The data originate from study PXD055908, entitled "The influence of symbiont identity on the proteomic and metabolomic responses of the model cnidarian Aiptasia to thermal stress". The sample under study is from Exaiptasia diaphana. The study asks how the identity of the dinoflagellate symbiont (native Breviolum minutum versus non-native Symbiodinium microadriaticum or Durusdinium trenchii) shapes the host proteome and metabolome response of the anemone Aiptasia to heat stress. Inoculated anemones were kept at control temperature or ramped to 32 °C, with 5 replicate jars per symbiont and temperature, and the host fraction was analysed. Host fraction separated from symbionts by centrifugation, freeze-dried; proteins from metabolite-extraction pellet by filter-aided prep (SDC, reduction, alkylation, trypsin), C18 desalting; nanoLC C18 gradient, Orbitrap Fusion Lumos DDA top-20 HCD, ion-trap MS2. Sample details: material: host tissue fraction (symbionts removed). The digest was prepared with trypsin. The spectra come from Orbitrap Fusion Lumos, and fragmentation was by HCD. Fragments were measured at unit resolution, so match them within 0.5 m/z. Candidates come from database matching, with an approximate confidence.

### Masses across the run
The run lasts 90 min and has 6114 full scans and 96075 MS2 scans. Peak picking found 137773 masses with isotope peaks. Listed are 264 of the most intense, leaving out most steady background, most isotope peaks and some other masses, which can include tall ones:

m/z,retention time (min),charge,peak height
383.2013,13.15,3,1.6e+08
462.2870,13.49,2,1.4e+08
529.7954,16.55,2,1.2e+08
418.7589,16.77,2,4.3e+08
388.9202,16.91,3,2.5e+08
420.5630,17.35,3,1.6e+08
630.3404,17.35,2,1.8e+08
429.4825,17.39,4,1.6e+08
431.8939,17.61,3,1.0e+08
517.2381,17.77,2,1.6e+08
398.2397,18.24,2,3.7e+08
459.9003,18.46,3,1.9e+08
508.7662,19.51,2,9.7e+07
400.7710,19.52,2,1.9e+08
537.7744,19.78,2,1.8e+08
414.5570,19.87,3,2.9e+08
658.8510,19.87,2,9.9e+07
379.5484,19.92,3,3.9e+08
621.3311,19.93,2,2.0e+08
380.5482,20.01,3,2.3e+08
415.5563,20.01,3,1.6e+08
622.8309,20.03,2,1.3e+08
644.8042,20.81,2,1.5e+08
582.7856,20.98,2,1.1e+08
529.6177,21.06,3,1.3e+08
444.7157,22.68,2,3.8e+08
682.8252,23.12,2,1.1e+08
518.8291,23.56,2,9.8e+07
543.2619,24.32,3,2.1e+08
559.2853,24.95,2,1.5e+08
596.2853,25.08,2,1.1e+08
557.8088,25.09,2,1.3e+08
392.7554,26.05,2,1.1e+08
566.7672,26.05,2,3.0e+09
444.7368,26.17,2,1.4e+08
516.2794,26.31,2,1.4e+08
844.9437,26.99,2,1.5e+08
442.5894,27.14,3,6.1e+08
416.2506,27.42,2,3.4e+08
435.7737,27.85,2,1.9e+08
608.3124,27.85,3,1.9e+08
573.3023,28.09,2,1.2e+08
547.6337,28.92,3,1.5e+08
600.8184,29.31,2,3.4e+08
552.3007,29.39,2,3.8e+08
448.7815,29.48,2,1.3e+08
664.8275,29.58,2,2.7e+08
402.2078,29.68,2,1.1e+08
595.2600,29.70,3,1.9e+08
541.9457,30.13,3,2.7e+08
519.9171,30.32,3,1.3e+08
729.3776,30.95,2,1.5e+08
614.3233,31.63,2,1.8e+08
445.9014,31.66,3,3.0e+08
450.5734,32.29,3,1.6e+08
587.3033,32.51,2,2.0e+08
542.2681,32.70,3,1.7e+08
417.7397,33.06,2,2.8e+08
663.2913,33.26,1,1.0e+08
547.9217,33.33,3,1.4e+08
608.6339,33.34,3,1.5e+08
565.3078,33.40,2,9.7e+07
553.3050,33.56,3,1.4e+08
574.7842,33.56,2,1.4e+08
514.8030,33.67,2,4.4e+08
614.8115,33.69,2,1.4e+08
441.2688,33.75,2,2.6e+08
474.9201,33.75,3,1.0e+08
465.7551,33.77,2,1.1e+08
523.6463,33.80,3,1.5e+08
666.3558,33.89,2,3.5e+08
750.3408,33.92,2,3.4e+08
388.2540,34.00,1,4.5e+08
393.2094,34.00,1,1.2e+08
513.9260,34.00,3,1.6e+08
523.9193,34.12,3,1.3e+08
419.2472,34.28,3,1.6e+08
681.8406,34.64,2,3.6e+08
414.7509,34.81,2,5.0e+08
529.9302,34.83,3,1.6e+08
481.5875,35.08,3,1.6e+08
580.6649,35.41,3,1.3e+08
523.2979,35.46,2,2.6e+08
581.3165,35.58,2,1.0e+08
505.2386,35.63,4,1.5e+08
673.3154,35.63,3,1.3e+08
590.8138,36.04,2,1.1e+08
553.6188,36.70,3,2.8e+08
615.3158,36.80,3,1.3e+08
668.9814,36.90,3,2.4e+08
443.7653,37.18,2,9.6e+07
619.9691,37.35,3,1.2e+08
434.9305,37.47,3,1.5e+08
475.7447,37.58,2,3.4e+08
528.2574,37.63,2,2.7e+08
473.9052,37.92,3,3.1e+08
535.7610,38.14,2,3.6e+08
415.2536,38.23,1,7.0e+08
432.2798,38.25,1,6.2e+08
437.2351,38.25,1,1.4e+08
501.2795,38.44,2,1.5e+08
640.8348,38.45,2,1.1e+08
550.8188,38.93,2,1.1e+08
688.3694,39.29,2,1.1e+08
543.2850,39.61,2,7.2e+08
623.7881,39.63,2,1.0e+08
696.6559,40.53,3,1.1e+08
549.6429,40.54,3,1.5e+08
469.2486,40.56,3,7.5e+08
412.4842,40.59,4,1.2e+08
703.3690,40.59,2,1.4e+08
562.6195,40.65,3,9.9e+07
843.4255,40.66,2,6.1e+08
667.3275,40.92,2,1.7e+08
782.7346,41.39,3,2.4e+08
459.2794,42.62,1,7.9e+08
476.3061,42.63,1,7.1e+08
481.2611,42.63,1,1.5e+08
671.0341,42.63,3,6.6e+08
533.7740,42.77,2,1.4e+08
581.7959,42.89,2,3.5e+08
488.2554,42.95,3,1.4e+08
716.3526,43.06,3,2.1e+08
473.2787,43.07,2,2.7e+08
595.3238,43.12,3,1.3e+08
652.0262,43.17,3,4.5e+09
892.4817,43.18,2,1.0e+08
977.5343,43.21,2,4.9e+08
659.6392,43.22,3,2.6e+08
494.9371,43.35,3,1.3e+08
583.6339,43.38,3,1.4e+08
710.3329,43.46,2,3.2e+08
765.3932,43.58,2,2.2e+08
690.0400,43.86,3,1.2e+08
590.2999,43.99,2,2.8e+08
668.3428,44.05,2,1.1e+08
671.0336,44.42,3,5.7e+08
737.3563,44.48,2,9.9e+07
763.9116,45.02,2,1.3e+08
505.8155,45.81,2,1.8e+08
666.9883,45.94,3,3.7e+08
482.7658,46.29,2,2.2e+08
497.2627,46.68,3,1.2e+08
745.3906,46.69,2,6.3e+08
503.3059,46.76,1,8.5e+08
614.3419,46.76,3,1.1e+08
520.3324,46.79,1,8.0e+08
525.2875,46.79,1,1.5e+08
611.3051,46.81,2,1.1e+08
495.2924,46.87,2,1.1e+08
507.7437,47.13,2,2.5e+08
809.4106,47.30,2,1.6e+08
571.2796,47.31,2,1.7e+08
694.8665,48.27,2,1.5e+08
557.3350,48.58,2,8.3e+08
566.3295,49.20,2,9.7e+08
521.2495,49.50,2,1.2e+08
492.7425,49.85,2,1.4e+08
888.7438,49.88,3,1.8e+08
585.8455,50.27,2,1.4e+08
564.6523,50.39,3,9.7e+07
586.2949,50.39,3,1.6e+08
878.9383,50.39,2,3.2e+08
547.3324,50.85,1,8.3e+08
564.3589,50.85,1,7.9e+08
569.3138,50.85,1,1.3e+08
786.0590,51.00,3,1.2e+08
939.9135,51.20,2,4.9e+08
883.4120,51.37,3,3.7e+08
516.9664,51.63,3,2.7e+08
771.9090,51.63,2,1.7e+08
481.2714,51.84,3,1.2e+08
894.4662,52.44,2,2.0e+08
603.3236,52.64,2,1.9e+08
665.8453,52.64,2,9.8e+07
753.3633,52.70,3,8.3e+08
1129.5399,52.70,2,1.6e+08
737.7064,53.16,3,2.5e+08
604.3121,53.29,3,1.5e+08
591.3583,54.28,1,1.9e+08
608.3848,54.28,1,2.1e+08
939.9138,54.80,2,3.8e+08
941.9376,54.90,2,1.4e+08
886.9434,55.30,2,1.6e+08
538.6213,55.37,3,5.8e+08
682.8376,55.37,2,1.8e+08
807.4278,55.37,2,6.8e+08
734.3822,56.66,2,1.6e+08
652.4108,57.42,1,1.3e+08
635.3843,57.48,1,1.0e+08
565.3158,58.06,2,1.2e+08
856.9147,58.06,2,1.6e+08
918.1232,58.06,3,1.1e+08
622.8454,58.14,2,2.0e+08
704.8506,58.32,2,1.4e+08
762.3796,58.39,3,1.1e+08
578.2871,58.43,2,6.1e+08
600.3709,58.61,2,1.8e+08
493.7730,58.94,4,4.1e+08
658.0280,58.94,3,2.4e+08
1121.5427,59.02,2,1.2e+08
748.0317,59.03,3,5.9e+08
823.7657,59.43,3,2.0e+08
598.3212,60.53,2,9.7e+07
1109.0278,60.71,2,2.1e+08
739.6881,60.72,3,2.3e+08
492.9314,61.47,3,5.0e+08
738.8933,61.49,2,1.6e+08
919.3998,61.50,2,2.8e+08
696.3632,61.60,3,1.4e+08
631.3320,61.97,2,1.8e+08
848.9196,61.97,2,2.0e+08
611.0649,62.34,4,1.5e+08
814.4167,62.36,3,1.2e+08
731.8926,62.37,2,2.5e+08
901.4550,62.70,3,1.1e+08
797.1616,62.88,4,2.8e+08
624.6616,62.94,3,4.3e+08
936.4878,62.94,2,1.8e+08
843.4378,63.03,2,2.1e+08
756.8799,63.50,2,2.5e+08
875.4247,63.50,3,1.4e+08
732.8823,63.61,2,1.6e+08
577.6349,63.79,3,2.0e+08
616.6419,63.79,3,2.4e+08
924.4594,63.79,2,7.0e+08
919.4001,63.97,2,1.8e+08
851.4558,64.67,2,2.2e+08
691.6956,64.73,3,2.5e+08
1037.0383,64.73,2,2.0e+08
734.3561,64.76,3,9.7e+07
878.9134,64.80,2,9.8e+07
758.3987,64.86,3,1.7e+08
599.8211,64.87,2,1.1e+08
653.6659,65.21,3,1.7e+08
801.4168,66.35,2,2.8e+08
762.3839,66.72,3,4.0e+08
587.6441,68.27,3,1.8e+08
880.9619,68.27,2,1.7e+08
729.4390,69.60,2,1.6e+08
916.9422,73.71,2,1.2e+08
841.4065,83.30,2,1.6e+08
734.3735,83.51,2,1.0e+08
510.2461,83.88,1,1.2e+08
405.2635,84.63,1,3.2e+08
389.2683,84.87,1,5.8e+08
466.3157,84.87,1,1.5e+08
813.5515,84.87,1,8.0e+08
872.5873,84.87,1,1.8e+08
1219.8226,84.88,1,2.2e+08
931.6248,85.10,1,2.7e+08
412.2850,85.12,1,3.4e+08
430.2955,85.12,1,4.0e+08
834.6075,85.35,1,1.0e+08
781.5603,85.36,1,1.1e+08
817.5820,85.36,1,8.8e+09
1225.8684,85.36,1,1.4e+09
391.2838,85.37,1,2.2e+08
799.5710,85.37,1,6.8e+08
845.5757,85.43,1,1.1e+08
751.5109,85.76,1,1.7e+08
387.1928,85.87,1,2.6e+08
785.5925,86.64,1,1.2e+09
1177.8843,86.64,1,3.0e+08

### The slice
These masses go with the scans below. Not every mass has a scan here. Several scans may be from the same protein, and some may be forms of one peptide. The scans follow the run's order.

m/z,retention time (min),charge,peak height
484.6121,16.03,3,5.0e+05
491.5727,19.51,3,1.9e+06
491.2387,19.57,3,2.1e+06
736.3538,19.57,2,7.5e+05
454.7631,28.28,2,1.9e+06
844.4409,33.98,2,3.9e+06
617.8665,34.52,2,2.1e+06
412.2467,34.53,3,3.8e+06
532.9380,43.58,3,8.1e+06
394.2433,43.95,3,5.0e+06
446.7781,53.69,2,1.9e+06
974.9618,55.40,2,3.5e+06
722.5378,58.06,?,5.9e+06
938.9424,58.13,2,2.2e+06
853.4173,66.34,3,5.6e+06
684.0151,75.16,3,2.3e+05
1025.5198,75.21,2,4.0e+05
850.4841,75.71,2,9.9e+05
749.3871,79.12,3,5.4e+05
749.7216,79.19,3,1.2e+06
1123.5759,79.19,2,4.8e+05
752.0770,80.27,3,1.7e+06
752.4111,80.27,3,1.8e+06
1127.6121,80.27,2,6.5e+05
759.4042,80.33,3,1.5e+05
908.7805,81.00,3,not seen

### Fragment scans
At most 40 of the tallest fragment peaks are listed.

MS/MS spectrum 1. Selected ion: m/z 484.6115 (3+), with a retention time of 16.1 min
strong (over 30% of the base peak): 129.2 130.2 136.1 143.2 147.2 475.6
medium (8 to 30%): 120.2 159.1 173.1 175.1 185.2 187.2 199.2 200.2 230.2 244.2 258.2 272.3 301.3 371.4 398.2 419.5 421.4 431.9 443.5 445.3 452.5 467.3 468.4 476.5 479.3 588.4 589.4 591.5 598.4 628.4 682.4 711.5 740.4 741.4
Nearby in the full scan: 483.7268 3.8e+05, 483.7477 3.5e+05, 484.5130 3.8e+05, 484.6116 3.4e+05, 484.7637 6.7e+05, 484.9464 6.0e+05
Interpretation: AKADEIILGEHKK - confident, 99%
Fragment ions: y1 = 147.2, y5 = 598.4, y6 = 711.5, y10++ = 591.5, b2 = 200.2, b3++ = 136.1, b6 = 628.4, b7 = 741.4, b7++ = 371.4, y1-H2O = 129.2, b5++ or y2-NH3 = 258.2

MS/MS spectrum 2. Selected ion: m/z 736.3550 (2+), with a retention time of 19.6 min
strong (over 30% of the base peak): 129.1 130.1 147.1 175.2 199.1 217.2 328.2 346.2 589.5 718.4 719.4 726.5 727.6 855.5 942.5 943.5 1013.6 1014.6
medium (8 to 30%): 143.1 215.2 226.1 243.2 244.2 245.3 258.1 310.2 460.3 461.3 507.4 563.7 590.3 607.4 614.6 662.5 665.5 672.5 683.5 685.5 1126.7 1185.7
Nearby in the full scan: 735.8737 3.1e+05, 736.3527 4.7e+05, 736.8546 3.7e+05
Interpretation: ESELASEHETALR - confident, 99%
Fragment ions: y1 = 175.2, y4 = 460.3, y5 = 589.5, y6 = 726.5, y7 = 855.5, y8 = 942.5, y9 = 1013.6, y9++ = 507.4, y10 = 1126.7, b2 = 217.2, b3 = 346.2, b2-H2O = 199.1, b3-H2O = 328.2, precursor-H2O++ = 727.6, y8 isotope = 943.5, y9 isotope = 1014.6

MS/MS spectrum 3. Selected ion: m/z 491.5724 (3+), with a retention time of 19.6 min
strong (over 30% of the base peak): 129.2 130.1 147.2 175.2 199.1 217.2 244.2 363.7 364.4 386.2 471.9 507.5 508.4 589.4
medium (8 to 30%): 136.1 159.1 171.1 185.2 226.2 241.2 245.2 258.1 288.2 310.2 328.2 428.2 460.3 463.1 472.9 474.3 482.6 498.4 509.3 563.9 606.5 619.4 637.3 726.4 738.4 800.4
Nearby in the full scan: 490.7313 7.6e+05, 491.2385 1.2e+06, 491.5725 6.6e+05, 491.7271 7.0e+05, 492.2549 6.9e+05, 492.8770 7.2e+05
Interpretation: ESELASEHETALR isolated at M+1 - confident, 99%
Fragment ions: y1 = 175.2, y2 = 288.2, y4 = 460.3, y5 = 589.4, y6 = 726.4, y6++ = 363.7, y7++ = 428.2, y8++ = 471.9, y9++ = 507.5, y10++ = 563.9, b2 = 217.2, y11-H2O++ = 619.4, b2-H2O = 199.1, b3-H2O = 328.2

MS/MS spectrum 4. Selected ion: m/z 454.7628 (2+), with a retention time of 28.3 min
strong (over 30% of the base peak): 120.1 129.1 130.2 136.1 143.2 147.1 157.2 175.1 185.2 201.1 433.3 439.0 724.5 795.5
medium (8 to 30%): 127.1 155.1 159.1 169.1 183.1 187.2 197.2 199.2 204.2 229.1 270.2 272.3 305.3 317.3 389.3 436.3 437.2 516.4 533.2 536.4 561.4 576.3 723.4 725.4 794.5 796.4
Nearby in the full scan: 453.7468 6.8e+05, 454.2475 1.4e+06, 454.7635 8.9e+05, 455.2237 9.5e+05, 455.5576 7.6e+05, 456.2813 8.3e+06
Interpretation: LASTFITR - confident, 99%
Fragment ions: y1 = 175.1, y3 = 389.3, y4 = 536.4, y6 = 724.5, y7 = 795.5, b2 = 185.2, b3 = 272.3, a2 = 157.2, imm. F = 120.1, y6 isotope = 725.4, y7 isotope = 796.4

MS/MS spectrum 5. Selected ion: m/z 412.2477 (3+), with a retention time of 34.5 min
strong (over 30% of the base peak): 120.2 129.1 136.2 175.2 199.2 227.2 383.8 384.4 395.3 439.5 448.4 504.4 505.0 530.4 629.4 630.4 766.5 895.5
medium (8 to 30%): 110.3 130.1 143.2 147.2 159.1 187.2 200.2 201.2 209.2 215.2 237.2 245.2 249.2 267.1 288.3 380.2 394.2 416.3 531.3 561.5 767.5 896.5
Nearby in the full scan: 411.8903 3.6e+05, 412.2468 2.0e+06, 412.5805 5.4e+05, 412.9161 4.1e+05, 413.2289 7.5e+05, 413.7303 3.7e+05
Interpretation: LLLEHVNQLR - confident, 99%
Fragment ions: y1 = 175.2, y2 = 288.3, y3 = 416.3, y4 = 530.4, y5 = 629.4, y6 = 766.5, y6++ = 383.8, y7 = 895.5, y7++ = 448.4, y8++ = 505.0, y9++ = 561.5, b2 = 227.2, b2-H2O = 209.2, a2 = 199.2, imm. H = 110.3, y4 isotope = 531.3, y5 isotope = 630.4, y6 isotope = 767.5, y7 isotope = 896.5

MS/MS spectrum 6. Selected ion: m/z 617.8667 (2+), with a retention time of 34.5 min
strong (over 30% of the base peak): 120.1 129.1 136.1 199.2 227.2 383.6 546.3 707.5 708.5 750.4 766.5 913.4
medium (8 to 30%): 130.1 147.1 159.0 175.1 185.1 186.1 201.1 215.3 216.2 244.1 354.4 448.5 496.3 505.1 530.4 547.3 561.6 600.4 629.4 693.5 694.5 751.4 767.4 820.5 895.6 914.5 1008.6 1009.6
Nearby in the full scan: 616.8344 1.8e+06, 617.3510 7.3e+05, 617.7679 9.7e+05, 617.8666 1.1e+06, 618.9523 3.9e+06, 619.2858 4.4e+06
Same neutral mass as scan 5, at another charge and at about the same time. The peaks in common include that scan's y4, y5, y6, y6++, y7, y7++, y8++ and y9++.
Interpretation: LLLEHVNQLR - confident, 99%
Fragment ions: y1 = 175.1, y4 = 530.4, y5 = 629.4, y6 = 766.5, y6++ = 383.6, y7 = 895.6, y7++ = 448.5, y8 = 1008.6, y8++ = 505.1, y9++ = 561.6, b2 = 227.2, a2 = 199.2, y6 isotope = 767.4, y8 isotope = 1009.6

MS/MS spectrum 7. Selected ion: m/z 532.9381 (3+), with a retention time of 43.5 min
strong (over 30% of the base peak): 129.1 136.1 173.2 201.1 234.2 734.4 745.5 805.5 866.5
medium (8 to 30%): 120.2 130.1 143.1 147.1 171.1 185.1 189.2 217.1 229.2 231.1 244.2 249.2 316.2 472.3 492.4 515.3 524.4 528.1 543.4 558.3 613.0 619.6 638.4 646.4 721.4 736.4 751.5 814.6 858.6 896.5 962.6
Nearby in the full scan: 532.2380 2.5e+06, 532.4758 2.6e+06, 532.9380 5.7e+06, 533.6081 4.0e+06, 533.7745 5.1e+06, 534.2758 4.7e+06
Interpretation: TDTEEYLVEEIKK - fairly confident, 90%
Fragment ions: y1 = 147.1, y5 = 646.4, y6 = 745.5, y7 = 858.6, b2 = 217.1, y1-H2O = 129.1, b5-H2O = 558.3, a2 = 189.2, imm. Y = 136.1

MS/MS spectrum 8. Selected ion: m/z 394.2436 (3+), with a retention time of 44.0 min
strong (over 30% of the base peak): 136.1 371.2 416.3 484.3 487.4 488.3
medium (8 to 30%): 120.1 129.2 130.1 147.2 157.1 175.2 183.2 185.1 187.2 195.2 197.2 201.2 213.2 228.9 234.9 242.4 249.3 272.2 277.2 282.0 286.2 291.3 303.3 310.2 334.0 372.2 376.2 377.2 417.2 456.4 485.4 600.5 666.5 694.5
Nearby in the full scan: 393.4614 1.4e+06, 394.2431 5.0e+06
Interpretation: DVRLPIALQR - confident, 99%
Fragment ions: y1 = 175.2, y2 = 303.3, y3 = 416.3, y4 = 487.4, y5 = 600.5, b3 = 371.2, b4 = 484.3, b5++ = 291.3, b6 = 694.5, y2-NH3 = 286.2, b2-H2O = 197.2, a2 = 187.2, a4 = 456.4, b3 isotope = 372.2, y3 isotope = 417.2, b4 isotope = 485.4, y4 isotope = 488.3

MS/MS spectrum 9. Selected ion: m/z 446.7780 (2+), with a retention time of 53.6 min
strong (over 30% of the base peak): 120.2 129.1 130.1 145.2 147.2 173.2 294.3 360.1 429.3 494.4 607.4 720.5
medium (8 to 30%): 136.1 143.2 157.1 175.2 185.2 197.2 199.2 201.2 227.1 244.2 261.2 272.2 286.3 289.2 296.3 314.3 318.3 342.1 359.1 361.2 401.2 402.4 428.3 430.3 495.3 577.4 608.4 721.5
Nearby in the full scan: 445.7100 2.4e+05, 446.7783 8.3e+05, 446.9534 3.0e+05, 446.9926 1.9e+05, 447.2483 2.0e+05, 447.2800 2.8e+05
Interpretation: TALISLFK - confident, 99%
Fragment ions: y1 = 147.2, y2 = 294.3, y4 = 494.4, y5 = 607.4, y6 = 720.5, b2 = 173.2, b3 = 286.3, y1-H2O = 129.1, a2 = 145.2, imm. F = 120.2, y4 isotope = 495.3, y5 isotope = 608.4, y6 isotope = 721.5

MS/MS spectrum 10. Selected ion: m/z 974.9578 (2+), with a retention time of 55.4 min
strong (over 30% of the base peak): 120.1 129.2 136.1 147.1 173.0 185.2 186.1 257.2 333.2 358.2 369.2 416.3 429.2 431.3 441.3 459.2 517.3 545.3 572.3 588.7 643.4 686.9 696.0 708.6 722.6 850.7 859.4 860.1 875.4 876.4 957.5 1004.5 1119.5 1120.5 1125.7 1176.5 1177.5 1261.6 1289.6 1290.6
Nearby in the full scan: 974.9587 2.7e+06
Interpretation: RGSDEC[Carbamidomethyl]GIEDGITAGQALV isolated at M+1 - confident, 99%
Fragment ions: b4 = 416.3, b5 = 545.3, b8 = 875.4, b9 = 1004.5, b10 = 1119.5, b11 = 1176.5, b12 = 1289.6, b13++ = 696.0, a1 = 129.2, a2 = 186.1, a5 = 517.3, b8 isotope = 876.4, b10 isotope = 1120.5, b11 isotope = 1177.5, b12 isotope = 1290.6

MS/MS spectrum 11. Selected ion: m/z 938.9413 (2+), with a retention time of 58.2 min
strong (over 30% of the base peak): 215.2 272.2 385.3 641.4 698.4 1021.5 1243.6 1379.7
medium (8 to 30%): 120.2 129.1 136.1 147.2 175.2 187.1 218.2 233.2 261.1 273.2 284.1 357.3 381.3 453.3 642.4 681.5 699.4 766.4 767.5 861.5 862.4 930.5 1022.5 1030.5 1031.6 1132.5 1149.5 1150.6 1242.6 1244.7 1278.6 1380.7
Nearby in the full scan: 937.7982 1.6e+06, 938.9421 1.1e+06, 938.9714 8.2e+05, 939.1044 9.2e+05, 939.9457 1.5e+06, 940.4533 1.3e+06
Interpretation: DVGLLTEQC[Carbamidomethyl]YGPYYAK - confident, 99%
Fragment ions: y1 = 147.2, y2 = 218.2, y3 = 381.3, y5 = 641.4, y6 = 698.4, y7 = 861.5, y8 = 1021.5, y9 = 1149.5, y10 = 1278.6, y11 = 1379.7, b2 = 215.2, b3 = 272.2, b4 = 385.3, y1-H2O = 129.1, y9-NH3 = 1132.5, a2 = 187.1, a4 = 357.3, y11-H2O++ or y6-NH3 = 681.5, imm. Y = 136.1, y5 isotope = 642.4, y6 isotope = 699.4, y7 isotope = 862.4, y8 isotope = 1022.5, y9 isotope = 1150.6, y11 isotope = 1380.7

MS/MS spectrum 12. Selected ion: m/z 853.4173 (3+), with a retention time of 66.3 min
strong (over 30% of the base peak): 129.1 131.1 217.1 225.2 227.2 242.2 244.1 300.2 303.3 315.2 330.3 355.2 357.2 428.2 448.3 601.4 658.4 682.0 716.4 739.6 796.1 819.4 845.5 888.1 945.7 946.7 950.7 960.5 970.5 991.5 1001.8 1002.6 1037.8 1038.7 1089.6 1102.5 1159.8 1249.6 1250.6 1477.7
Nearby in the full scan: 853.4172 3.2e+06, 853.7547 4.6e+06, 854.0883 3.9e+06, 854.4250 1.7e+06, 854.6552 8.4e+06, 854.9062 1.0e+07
Interpretation: LQDQAIDALLDLC[Carbamidomethyl]EDEDNAIRK - confident, 99%
Fragment ions: y2 = 303.3, y5 = 601.4, y6 = 716.4, y7 = 845.5, y8 = 960.5, y9 = 1089.6, y10 = 1249.6, y11++ = 682.0, y12 = 1477.7, y12++ = 739.6, y13++ = 796.1, y15++ = 888.1, y16++ = 945.7, y17++ = 1001.8, y18++ = 1037.8, b2 = 242.2, b3 = 357.2, y1-H2O = 129.1, b2-NH3 = 225.2, b17-H2O++ = 970.5, y10 isotope = 1250.6

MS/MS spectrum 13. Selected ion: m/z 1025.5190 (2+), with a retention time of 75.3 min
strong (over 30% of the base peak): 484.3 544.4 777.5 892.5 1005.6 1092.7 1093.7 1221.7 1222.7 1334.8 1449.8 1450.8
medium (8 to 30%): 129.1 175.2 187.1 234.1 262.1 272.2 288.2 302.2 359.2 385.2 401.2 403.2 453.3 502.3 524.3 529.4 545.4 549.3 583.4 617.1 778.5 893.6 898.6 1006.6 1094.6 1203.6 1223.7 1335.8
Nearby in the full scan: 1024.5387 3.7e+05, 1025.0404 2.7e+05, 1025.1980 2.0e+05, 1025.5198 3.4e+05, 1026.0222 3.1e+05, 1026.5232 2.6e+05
Interpretation: VDGETVDLESIDTFGLLAR - confident, 99%
Fragment ions: y1 = 175.2, y3 = 359.2, y5 = 529.4, y7 = 777.5, y8 = 892.5, y9 = 1005.6, y10 = 1092.7, y11 = 1221.7, y12 = 1334.8, y13 = 1449.8, b3 = 272.2, b4 = 401.2, b5 = 502.3, y11-H2O = 1203.6, b5-H2O = 484.3, b6-H2O = 583.4, a2 = 187.1, y7 isotope = 778.5, y8 isotope = 893.6, y9 isotope = 1006.6, y10 isotope = 1093.7, y11 isotope = 1222.7, y12 isotope = 1335.8, y13 isotope = 1450.8

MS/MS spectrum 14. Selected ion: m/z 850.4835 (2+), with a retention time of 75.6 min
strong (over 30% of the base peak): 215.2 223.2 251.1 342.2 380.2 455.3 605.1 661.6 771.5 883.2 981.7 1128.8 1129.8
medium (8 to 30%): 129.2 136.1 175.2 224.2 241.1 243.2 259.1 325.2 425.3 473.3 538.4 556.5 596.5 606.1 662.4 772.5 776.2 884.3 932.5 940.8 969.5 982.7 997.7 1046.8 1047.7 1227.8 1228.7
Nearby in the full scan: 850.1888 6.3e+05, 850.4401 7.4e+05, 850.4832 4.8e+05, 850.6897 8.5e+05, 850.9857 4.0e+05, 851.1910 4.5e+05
Interpretation: [Carbamidomethyl]-NSTIVFPIPVDLISK - doubtful, 35% / something else - leaning, 65%
Fragment ions: y7 = 771.5, y9 = 981.7, y10 = 1128.8, y11 = 1227.8, b2 = 259.1, b4 = 473.3, y1-H2O = 129.2, b2-H2O = 241.1, b3-H2O = 342.2, b4-H2O = 455.3, y7 isotope = 772.5, y9 isotope = 982.7, y10 isotope = 1129.8, y11 isotope = 1228.7

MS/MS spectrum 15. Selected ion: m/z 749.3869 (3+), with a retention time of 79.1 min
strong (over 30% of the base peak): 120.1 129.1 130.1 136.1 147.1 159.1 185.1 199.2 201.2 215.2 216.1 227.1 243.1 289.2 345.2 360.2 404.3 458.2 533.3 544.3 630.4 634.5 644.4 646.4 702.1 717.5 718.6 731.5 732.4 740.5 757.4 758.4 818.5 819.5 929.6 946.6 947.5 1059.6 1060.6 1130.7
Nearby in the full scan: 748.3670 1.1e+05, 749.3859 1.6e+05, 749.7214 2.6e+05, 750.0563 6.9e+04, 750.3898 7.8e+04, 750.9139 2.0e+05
Interpretation: SQEIWLAC[Carbamidomethyl]QALQTAIESGIK - confident, 99%
Fragment ions: y1 = 147.1, y4 = 404.3, y5 = 533.3, y6 = 646.4, y7 = 717.5, y8 = 818.5, y9 = 946.6, y10 = 1059.6, y11 = 1130.7, b2 = 216.1, b3 = 345.2, b4 = 458.2, b5 = 644.4, b6 = 757.4, y1-H2O = 129.1, imm. W = 159.1, y7 isotope = 718.6, y8 isotope = 819.5, y9 isotope = 947.5, y10 isotope = 1060.6

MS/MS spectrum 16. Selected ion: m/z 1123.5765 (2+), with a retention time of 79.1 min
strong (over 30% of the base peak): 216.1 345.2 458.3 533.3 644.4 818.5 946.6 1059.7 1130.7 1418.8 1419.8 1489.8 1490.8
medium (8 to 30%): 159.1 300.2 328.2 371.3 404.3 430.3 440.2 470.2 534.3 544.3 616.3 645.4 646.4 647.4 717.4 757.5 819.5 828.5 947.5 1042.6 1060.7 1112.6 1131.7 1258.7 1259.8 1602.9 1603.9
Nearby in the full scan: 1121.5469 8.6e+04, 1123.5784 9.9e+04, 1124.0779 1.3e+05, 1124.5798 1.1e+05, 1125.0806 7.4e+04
Same neutral mass as scan 15, in a different charge state and at about the same time. Shared peaks include scan 15's y4, y5, y6, y7, y8, y9, y10 and y11.
Interpretation: SQEIWLAC[Carbamidomethyl]QALQTAIESGIK - confident, 99%
Fragment ions: y4 = 404.3, y5 = 533.3, y6 = 646.4, y7 = 717.4, y8 = 818.5, y9 = 946.6, y10 = 1059.7, y11 = 1130.7, y12 = 1258.7, y13 = 1418.8, y14 = 1489.8, y15 = 1602.9, b2 = 216.1, b3 = 345.2, b4 = 458.3, b5 = 644.4, b6 = 757.5, b7 = 828.5, y3-NH3 = 300.2, y10-NH3 = 1042.6, y11-H2O = 1112.6, b3-NH3 = 328.2, b4-H2O = 440.2, a4 = 430.3, a5 = 616.3, imm. W = 159.1, b5 isotope = 645.4, y8 isotope = 819.5, y9 isotope = 947.5, y10 isotope = 1060.7, y11 isotope = 1131.7, y12 isotope = 1259.8, y13 isotope = 1419.8, y14 isotope = 1490.8, y15 isotope = 1603.9

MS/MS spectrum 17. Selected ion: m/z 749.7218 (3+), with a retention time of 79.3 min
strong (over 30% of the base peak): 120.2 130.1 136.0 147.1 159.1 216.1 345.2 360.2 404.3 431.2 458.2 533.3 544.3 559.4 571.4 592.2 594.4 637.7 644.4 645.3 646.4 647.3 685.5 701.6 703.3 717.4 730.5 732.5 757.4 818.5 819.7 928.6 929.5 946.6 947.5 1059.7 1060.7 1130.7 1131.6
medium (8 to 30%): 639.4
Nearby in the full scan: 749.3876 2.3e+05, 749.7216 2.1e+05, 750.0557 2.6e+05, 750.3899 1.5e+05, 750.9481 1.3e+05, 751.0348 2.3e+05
Interpretation: SQEIWLAC[Carbamidomethyl]QALQTAIESGIK isolated at M+1 - confident, 99%
Fragment ions: y1 = 147.1, y4 = 404.3, y5 = 533.3, y6 = 646.4, y7 = 717.4, y8 = 818.5, y9 = 946.6, y10 = 1059.7, y11 = 1130.7, b2 = 216.1, b3 = 345.2, b4 = 458.2, b5 = 644.4, b6 = 757.4, b10++ = 594.4, imm. W = 159.1, y6 isotope = 647.3, y9 isotope = 947.5, y10 isotope = 1060.7, y11 isotope = 1131.6

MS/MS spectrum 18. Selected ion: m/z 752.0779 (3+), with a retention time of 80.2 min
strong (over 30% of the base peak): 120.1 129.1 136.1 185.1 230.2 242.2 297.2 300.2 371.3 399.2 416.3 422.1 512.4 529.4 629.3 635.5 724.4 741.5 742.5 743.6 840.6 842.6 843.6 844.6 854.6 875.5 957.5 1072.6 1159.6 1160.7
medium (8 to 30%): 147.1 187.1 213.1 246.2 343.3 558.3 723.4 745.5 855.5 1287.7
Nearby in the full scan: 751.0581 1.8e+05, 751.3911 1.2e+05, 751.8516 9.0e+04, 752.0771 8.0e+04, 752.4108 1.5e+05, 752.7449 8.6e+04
Interpretation: IADVLTQLLQSDDPSELGIVK - confident, 99%
Fragment ions: y1 = 147.1, y2 = 246.2, y4 = 416.3, y5 = 529.4, y7 = 745.5, y8 = 842.6, y9 = 957.5, y10 = 1072.6, y11 = 1159.6, y12 = 1287.7, b2 = 185.1, b3 = 300.2, b4 = 399.2, b5 = 512.4, b7 = 741.5, b8 = 854.6, y1-H2O = 129.1, b7-H2O = 723.4, b7-NH3 = 724.4, b8 isotope = 855.5, y11 isotope = 1160.7

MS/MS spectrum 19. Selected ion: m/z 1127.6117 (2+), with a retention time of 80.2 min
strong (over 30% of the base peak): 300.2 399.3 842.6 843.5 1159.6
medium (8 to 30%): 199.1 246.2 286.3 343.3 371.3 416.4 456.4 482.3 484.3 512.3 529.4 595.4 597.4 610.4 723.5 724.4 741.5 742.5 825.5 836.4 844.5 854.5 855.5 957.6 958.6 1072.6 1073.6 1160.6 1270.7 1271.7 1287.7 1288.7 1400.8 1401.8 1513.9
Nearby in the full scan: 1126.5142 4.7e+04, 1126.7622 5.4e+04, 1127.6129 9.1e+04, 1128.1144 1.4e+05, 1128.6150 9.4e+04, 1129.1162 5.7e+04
The same neutral mass as scan 18, at another charge and at about the same time. Shared peaks include that scan's y2, y4, y5, y8, y9, y10, y11 and y12.
Interpretation: IADVLTQLLQSDDPSELGIVK - confident, 99%
Fragment ions: y2 = 246.2, y4 = 416.4, y5 = 529.4, y8 = 842.6, y9 = 957.6, y10 = 1072.6, y11 = 1159.6, y12 = 1287.7, y13 = 1400.8, y14 = 1513.9, b3 = 300.2, b4 = 399.3, b5 = 512.3, b7 = 741.5, b8 = 854.5, y8-NH3 = 825.5, y12-NH3 = 1270.7, b6-H2O = 595.4, b7-H2O = 723.5, b8-H2O = 836.4, a4 = 371.3, a5 = 484.3, b7 isotope = 742.5, y8 isotope = 843.5, y9 isotope = 958.6, y10 isotope = 1073.6, y11 isotope = 1160.6, y12-NH3 isotope = 1271.7, y12 isotope = 1288.7, y13 isotope = 1401.8

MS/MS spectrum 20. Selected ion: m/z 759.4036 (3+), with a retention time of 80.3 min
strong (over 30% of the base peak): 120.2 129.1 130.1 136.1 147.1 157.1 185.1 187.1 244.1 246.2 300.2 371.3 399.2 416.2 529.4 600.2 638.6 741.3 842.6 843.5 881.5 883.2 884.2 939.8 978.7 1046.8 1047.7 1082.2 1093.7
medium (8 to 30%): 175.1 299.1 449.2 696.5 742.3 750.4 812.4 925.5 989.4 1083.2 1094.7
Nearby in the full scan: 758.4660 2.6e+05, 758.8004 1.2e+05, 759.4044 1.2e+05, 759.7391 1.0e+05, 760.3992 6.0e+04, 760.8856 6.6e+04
Against scan 18, this peptide measures about 21.98 Da heavier. The peaks in common include scan 18's b3, b4, b7, y1, y2, y4, y5 and y8.
Interpretation: IADVLTQLLQSDDPSELGIVK + a sodium ion in place of a proton (+21.982 Da) (site open) - fairly confident, 90%
Fragment ions: y1 = 147.1, y2 = 246.2, y4 = 416.2, y5 = 529.4, y8 = 842.6, y16++ = 883.2, y17++ = 939.8, y18++ = 989.4, y19++ = 1046.8, y20++ = 1082.2, b2 = 185.1, b3 = 300.2, b4 = 399.2, b7 = 741.3, y1-H2O = 129.1, a2 = 157.1, b7 isotope = 742.3, y8 isotope = 843.5

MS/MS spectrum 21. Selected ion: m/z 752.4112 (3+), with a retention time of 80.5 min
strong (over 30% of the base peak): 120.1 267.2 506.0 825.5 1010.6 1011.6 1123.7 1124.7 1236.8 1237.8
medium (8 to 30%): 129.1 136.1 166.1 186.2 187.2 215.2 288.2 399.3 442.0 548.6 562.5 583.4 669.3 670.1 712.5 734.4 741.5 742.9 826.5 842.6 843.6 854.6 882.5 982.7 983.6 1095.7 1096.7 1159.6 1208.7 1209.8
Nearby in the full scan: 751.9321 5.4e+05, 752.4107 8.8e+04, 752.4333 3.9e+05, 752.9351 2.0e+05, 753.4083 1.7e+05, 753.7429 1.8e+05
Interpretation: IADVLTQLLQSDDPSELGIVK isolated at M+1 - leaning, 80% / something else - doubtful, 20%
Fragment ions: y8 = 842.6, y11 = 1159.6, b7 = 741.5, b8 = 854.6, b10 = 1095.7, b10++ = 548.6, y1-H2O = 129.1, y8-NH3 = 825.5, b4 or y4-NH3 = 399.3, y8-NH3 isotope = 826.5, b10 isotope = 1096.7

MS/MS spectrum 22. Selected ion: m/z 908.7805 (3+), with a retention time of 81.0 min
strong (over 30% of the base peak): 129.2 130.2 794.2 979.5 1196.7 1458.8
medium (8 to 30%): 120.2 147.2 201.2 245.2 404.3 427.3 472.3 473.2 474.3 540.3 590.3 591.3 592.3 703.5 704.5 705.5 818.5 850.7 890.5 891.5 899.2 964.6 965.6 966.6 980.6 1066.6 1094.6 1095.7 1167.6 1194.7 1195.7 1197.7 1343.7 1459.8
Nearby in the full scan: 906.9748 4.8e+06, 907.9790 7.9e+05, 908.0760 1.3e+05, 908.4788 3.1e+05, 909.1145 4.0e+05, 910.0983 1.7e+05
Interpretation: EDISLQMQAILDEATSPWGVHVER - fairly confident, 90%
Fragment ions: y4 = 540.3, y8 = 979.5, y9 = 1066.6, y10 = 1167.6, y16++ = 890.5, b2 = 245.2, b4-H2O = 427.3, y8 isotope = 980.6

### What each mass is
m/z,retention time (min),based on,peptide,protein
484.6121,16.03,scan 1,AKADEIILGEHKK,MICOS complex subunit MIC60 (A0A913X164)
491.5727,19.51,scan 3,ESELASEHETALR isolated at M+1,MICOS complex subunit MIC60 (A0A913X164)
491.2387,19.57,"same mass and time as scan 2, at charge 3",ESELASEHETALR,MICOS complex subunit MIC60 (A0A913X164)
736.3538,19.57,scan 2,ESELASEHETALR,MICOS complex subunit MIC60 (A0A913X164)
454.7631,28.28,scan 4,LASTFITR,Apoptosis inhibitor 5 (A0A913XP75)
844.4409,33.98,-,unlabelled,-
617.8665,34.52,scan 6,LLLEHVNQLR,MICOS complex subunit MIC60 (A0A913X164)
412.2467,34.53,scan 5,LLLEHVNQLR,MICOS complex subunit MIC60 (A0A913X164)
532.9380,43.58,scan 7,TDTEEYLVEEIKK,Apoptosis inhibitor 5 (A0A913XP75)
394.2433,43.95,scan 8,DVRLPIALQR,Band 7 domain-containing protein (A0A913YX86)
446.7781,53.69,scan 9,TALISLFK,Apoptosis inhibitor 5 (A0A913XP75)
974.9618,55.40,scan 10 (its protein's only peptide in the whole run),RGSDEC[Carbamidomethyl]GIEDGITAGQALV isolated at M+1,Peptidase C1A papain C-terminal domain-containing protein (A0A913Y5Z0) (rests on one peptide)
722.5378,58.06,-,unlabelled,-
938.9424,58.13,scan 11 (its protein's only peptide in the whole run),DVGLLTEQC[Carbamidomethyl]YGPYYAK,Peptidase C1A papain C-terminal domain-containing protein (A0A913Y5Z0) (rests on one peptide)
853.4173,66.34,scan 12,LQDQAIDALLDLC[Carbamidomethyl]EDEDNAIRK,Apoptosis inhibitor 5 (A0A913XP75)
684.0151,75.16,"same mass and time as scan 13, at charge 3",VDGETVDLESIDTFGLLAR,MICOS complex subunit MIC60 (A0A913X164)
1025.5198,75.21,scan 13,VDGETVDLESIDTFGLLAR,MICOS complex subunit MIC60 (A0A913X164)
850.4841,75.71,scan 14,[Carbamidomethyl]-NSTIVFPIPVDLISK (only a guess),"Band 7 domain-containing protein (A0A913YX86), if the peptide is right"
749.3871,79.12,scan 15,SQEIWLAC[Carbamidomethyl]QALQTAIESGIK,MICOS complex subunit MIC60 (A0A913X164)
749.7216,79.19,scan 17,SQEIWLAC[Carbamidomethyl]QALQTAIESGIK isolated at M+1,MICOS complex subunit MIC60 (A0A913X164)
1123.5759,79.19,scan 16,SQEIWLAC[Carbamidomethyl]QALQTAIESGIK,MICOS complex subunit MIC60 (A0A913X164)
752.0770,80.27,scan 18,IADVLTQLLQSDDPSELGIVK,Apoptosis inhibitor 5 (A0A913XP75)
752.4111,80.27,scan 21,IADVLTQLLQSDDPSELGIVK isolated at M+1 (uncertain),"Apoptosis inhibitor 5 (A0A913XP75), if the peptide is right"
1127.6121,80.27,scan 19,IADVLTQLLQSDDPSELGIVK,Apoptosis inhibitor 5 (A0A913XP75)
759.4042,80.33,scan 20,IADVLTQLLQSDDPSELGIVK + a sodium ion in place of a proton (+21.982 Da) (site open),Apoptosis inhibitor 5 (A0A913XP75)
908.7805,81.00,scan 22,EDISLQMQAILDEATSPWGVHVER,Band 7 domain-containing protein (A0A913YX86)

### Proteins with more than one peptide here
- Scans 1, 2, 3, 5, 6, 13, 15, 16 and 17: 5 peptides of MICOS complex subunit MIC60 (A0A913X164). These scans cover residues 309-318, 404-416, 521-533, 608-627 and 716-734 of its 793 residues.
- Scans 4, 7, 9, 12, 18, 19 and 20: 5 peptides of Apoptosis inhibitor 5 (A0A913XP75). These scans cover residues 44-51, 59-80, 100-128 and 173-185 of its 547 residues. Scan 21 may belong here too.
- Scans 8 and 22: 2 peptides of Band 7 domain-containing protein (A0A913YX86). These scans cover residues 179-202 and 207-216 of its 292 residues. Scan 14 may belong here too.
- Scans 10 and 11: 2 peptides of Peptidase C1A papain C-terminal domain-containing protein (A0A913Y5Z0). These scans cover residues 162-177 and 292-310 of its 310 residues.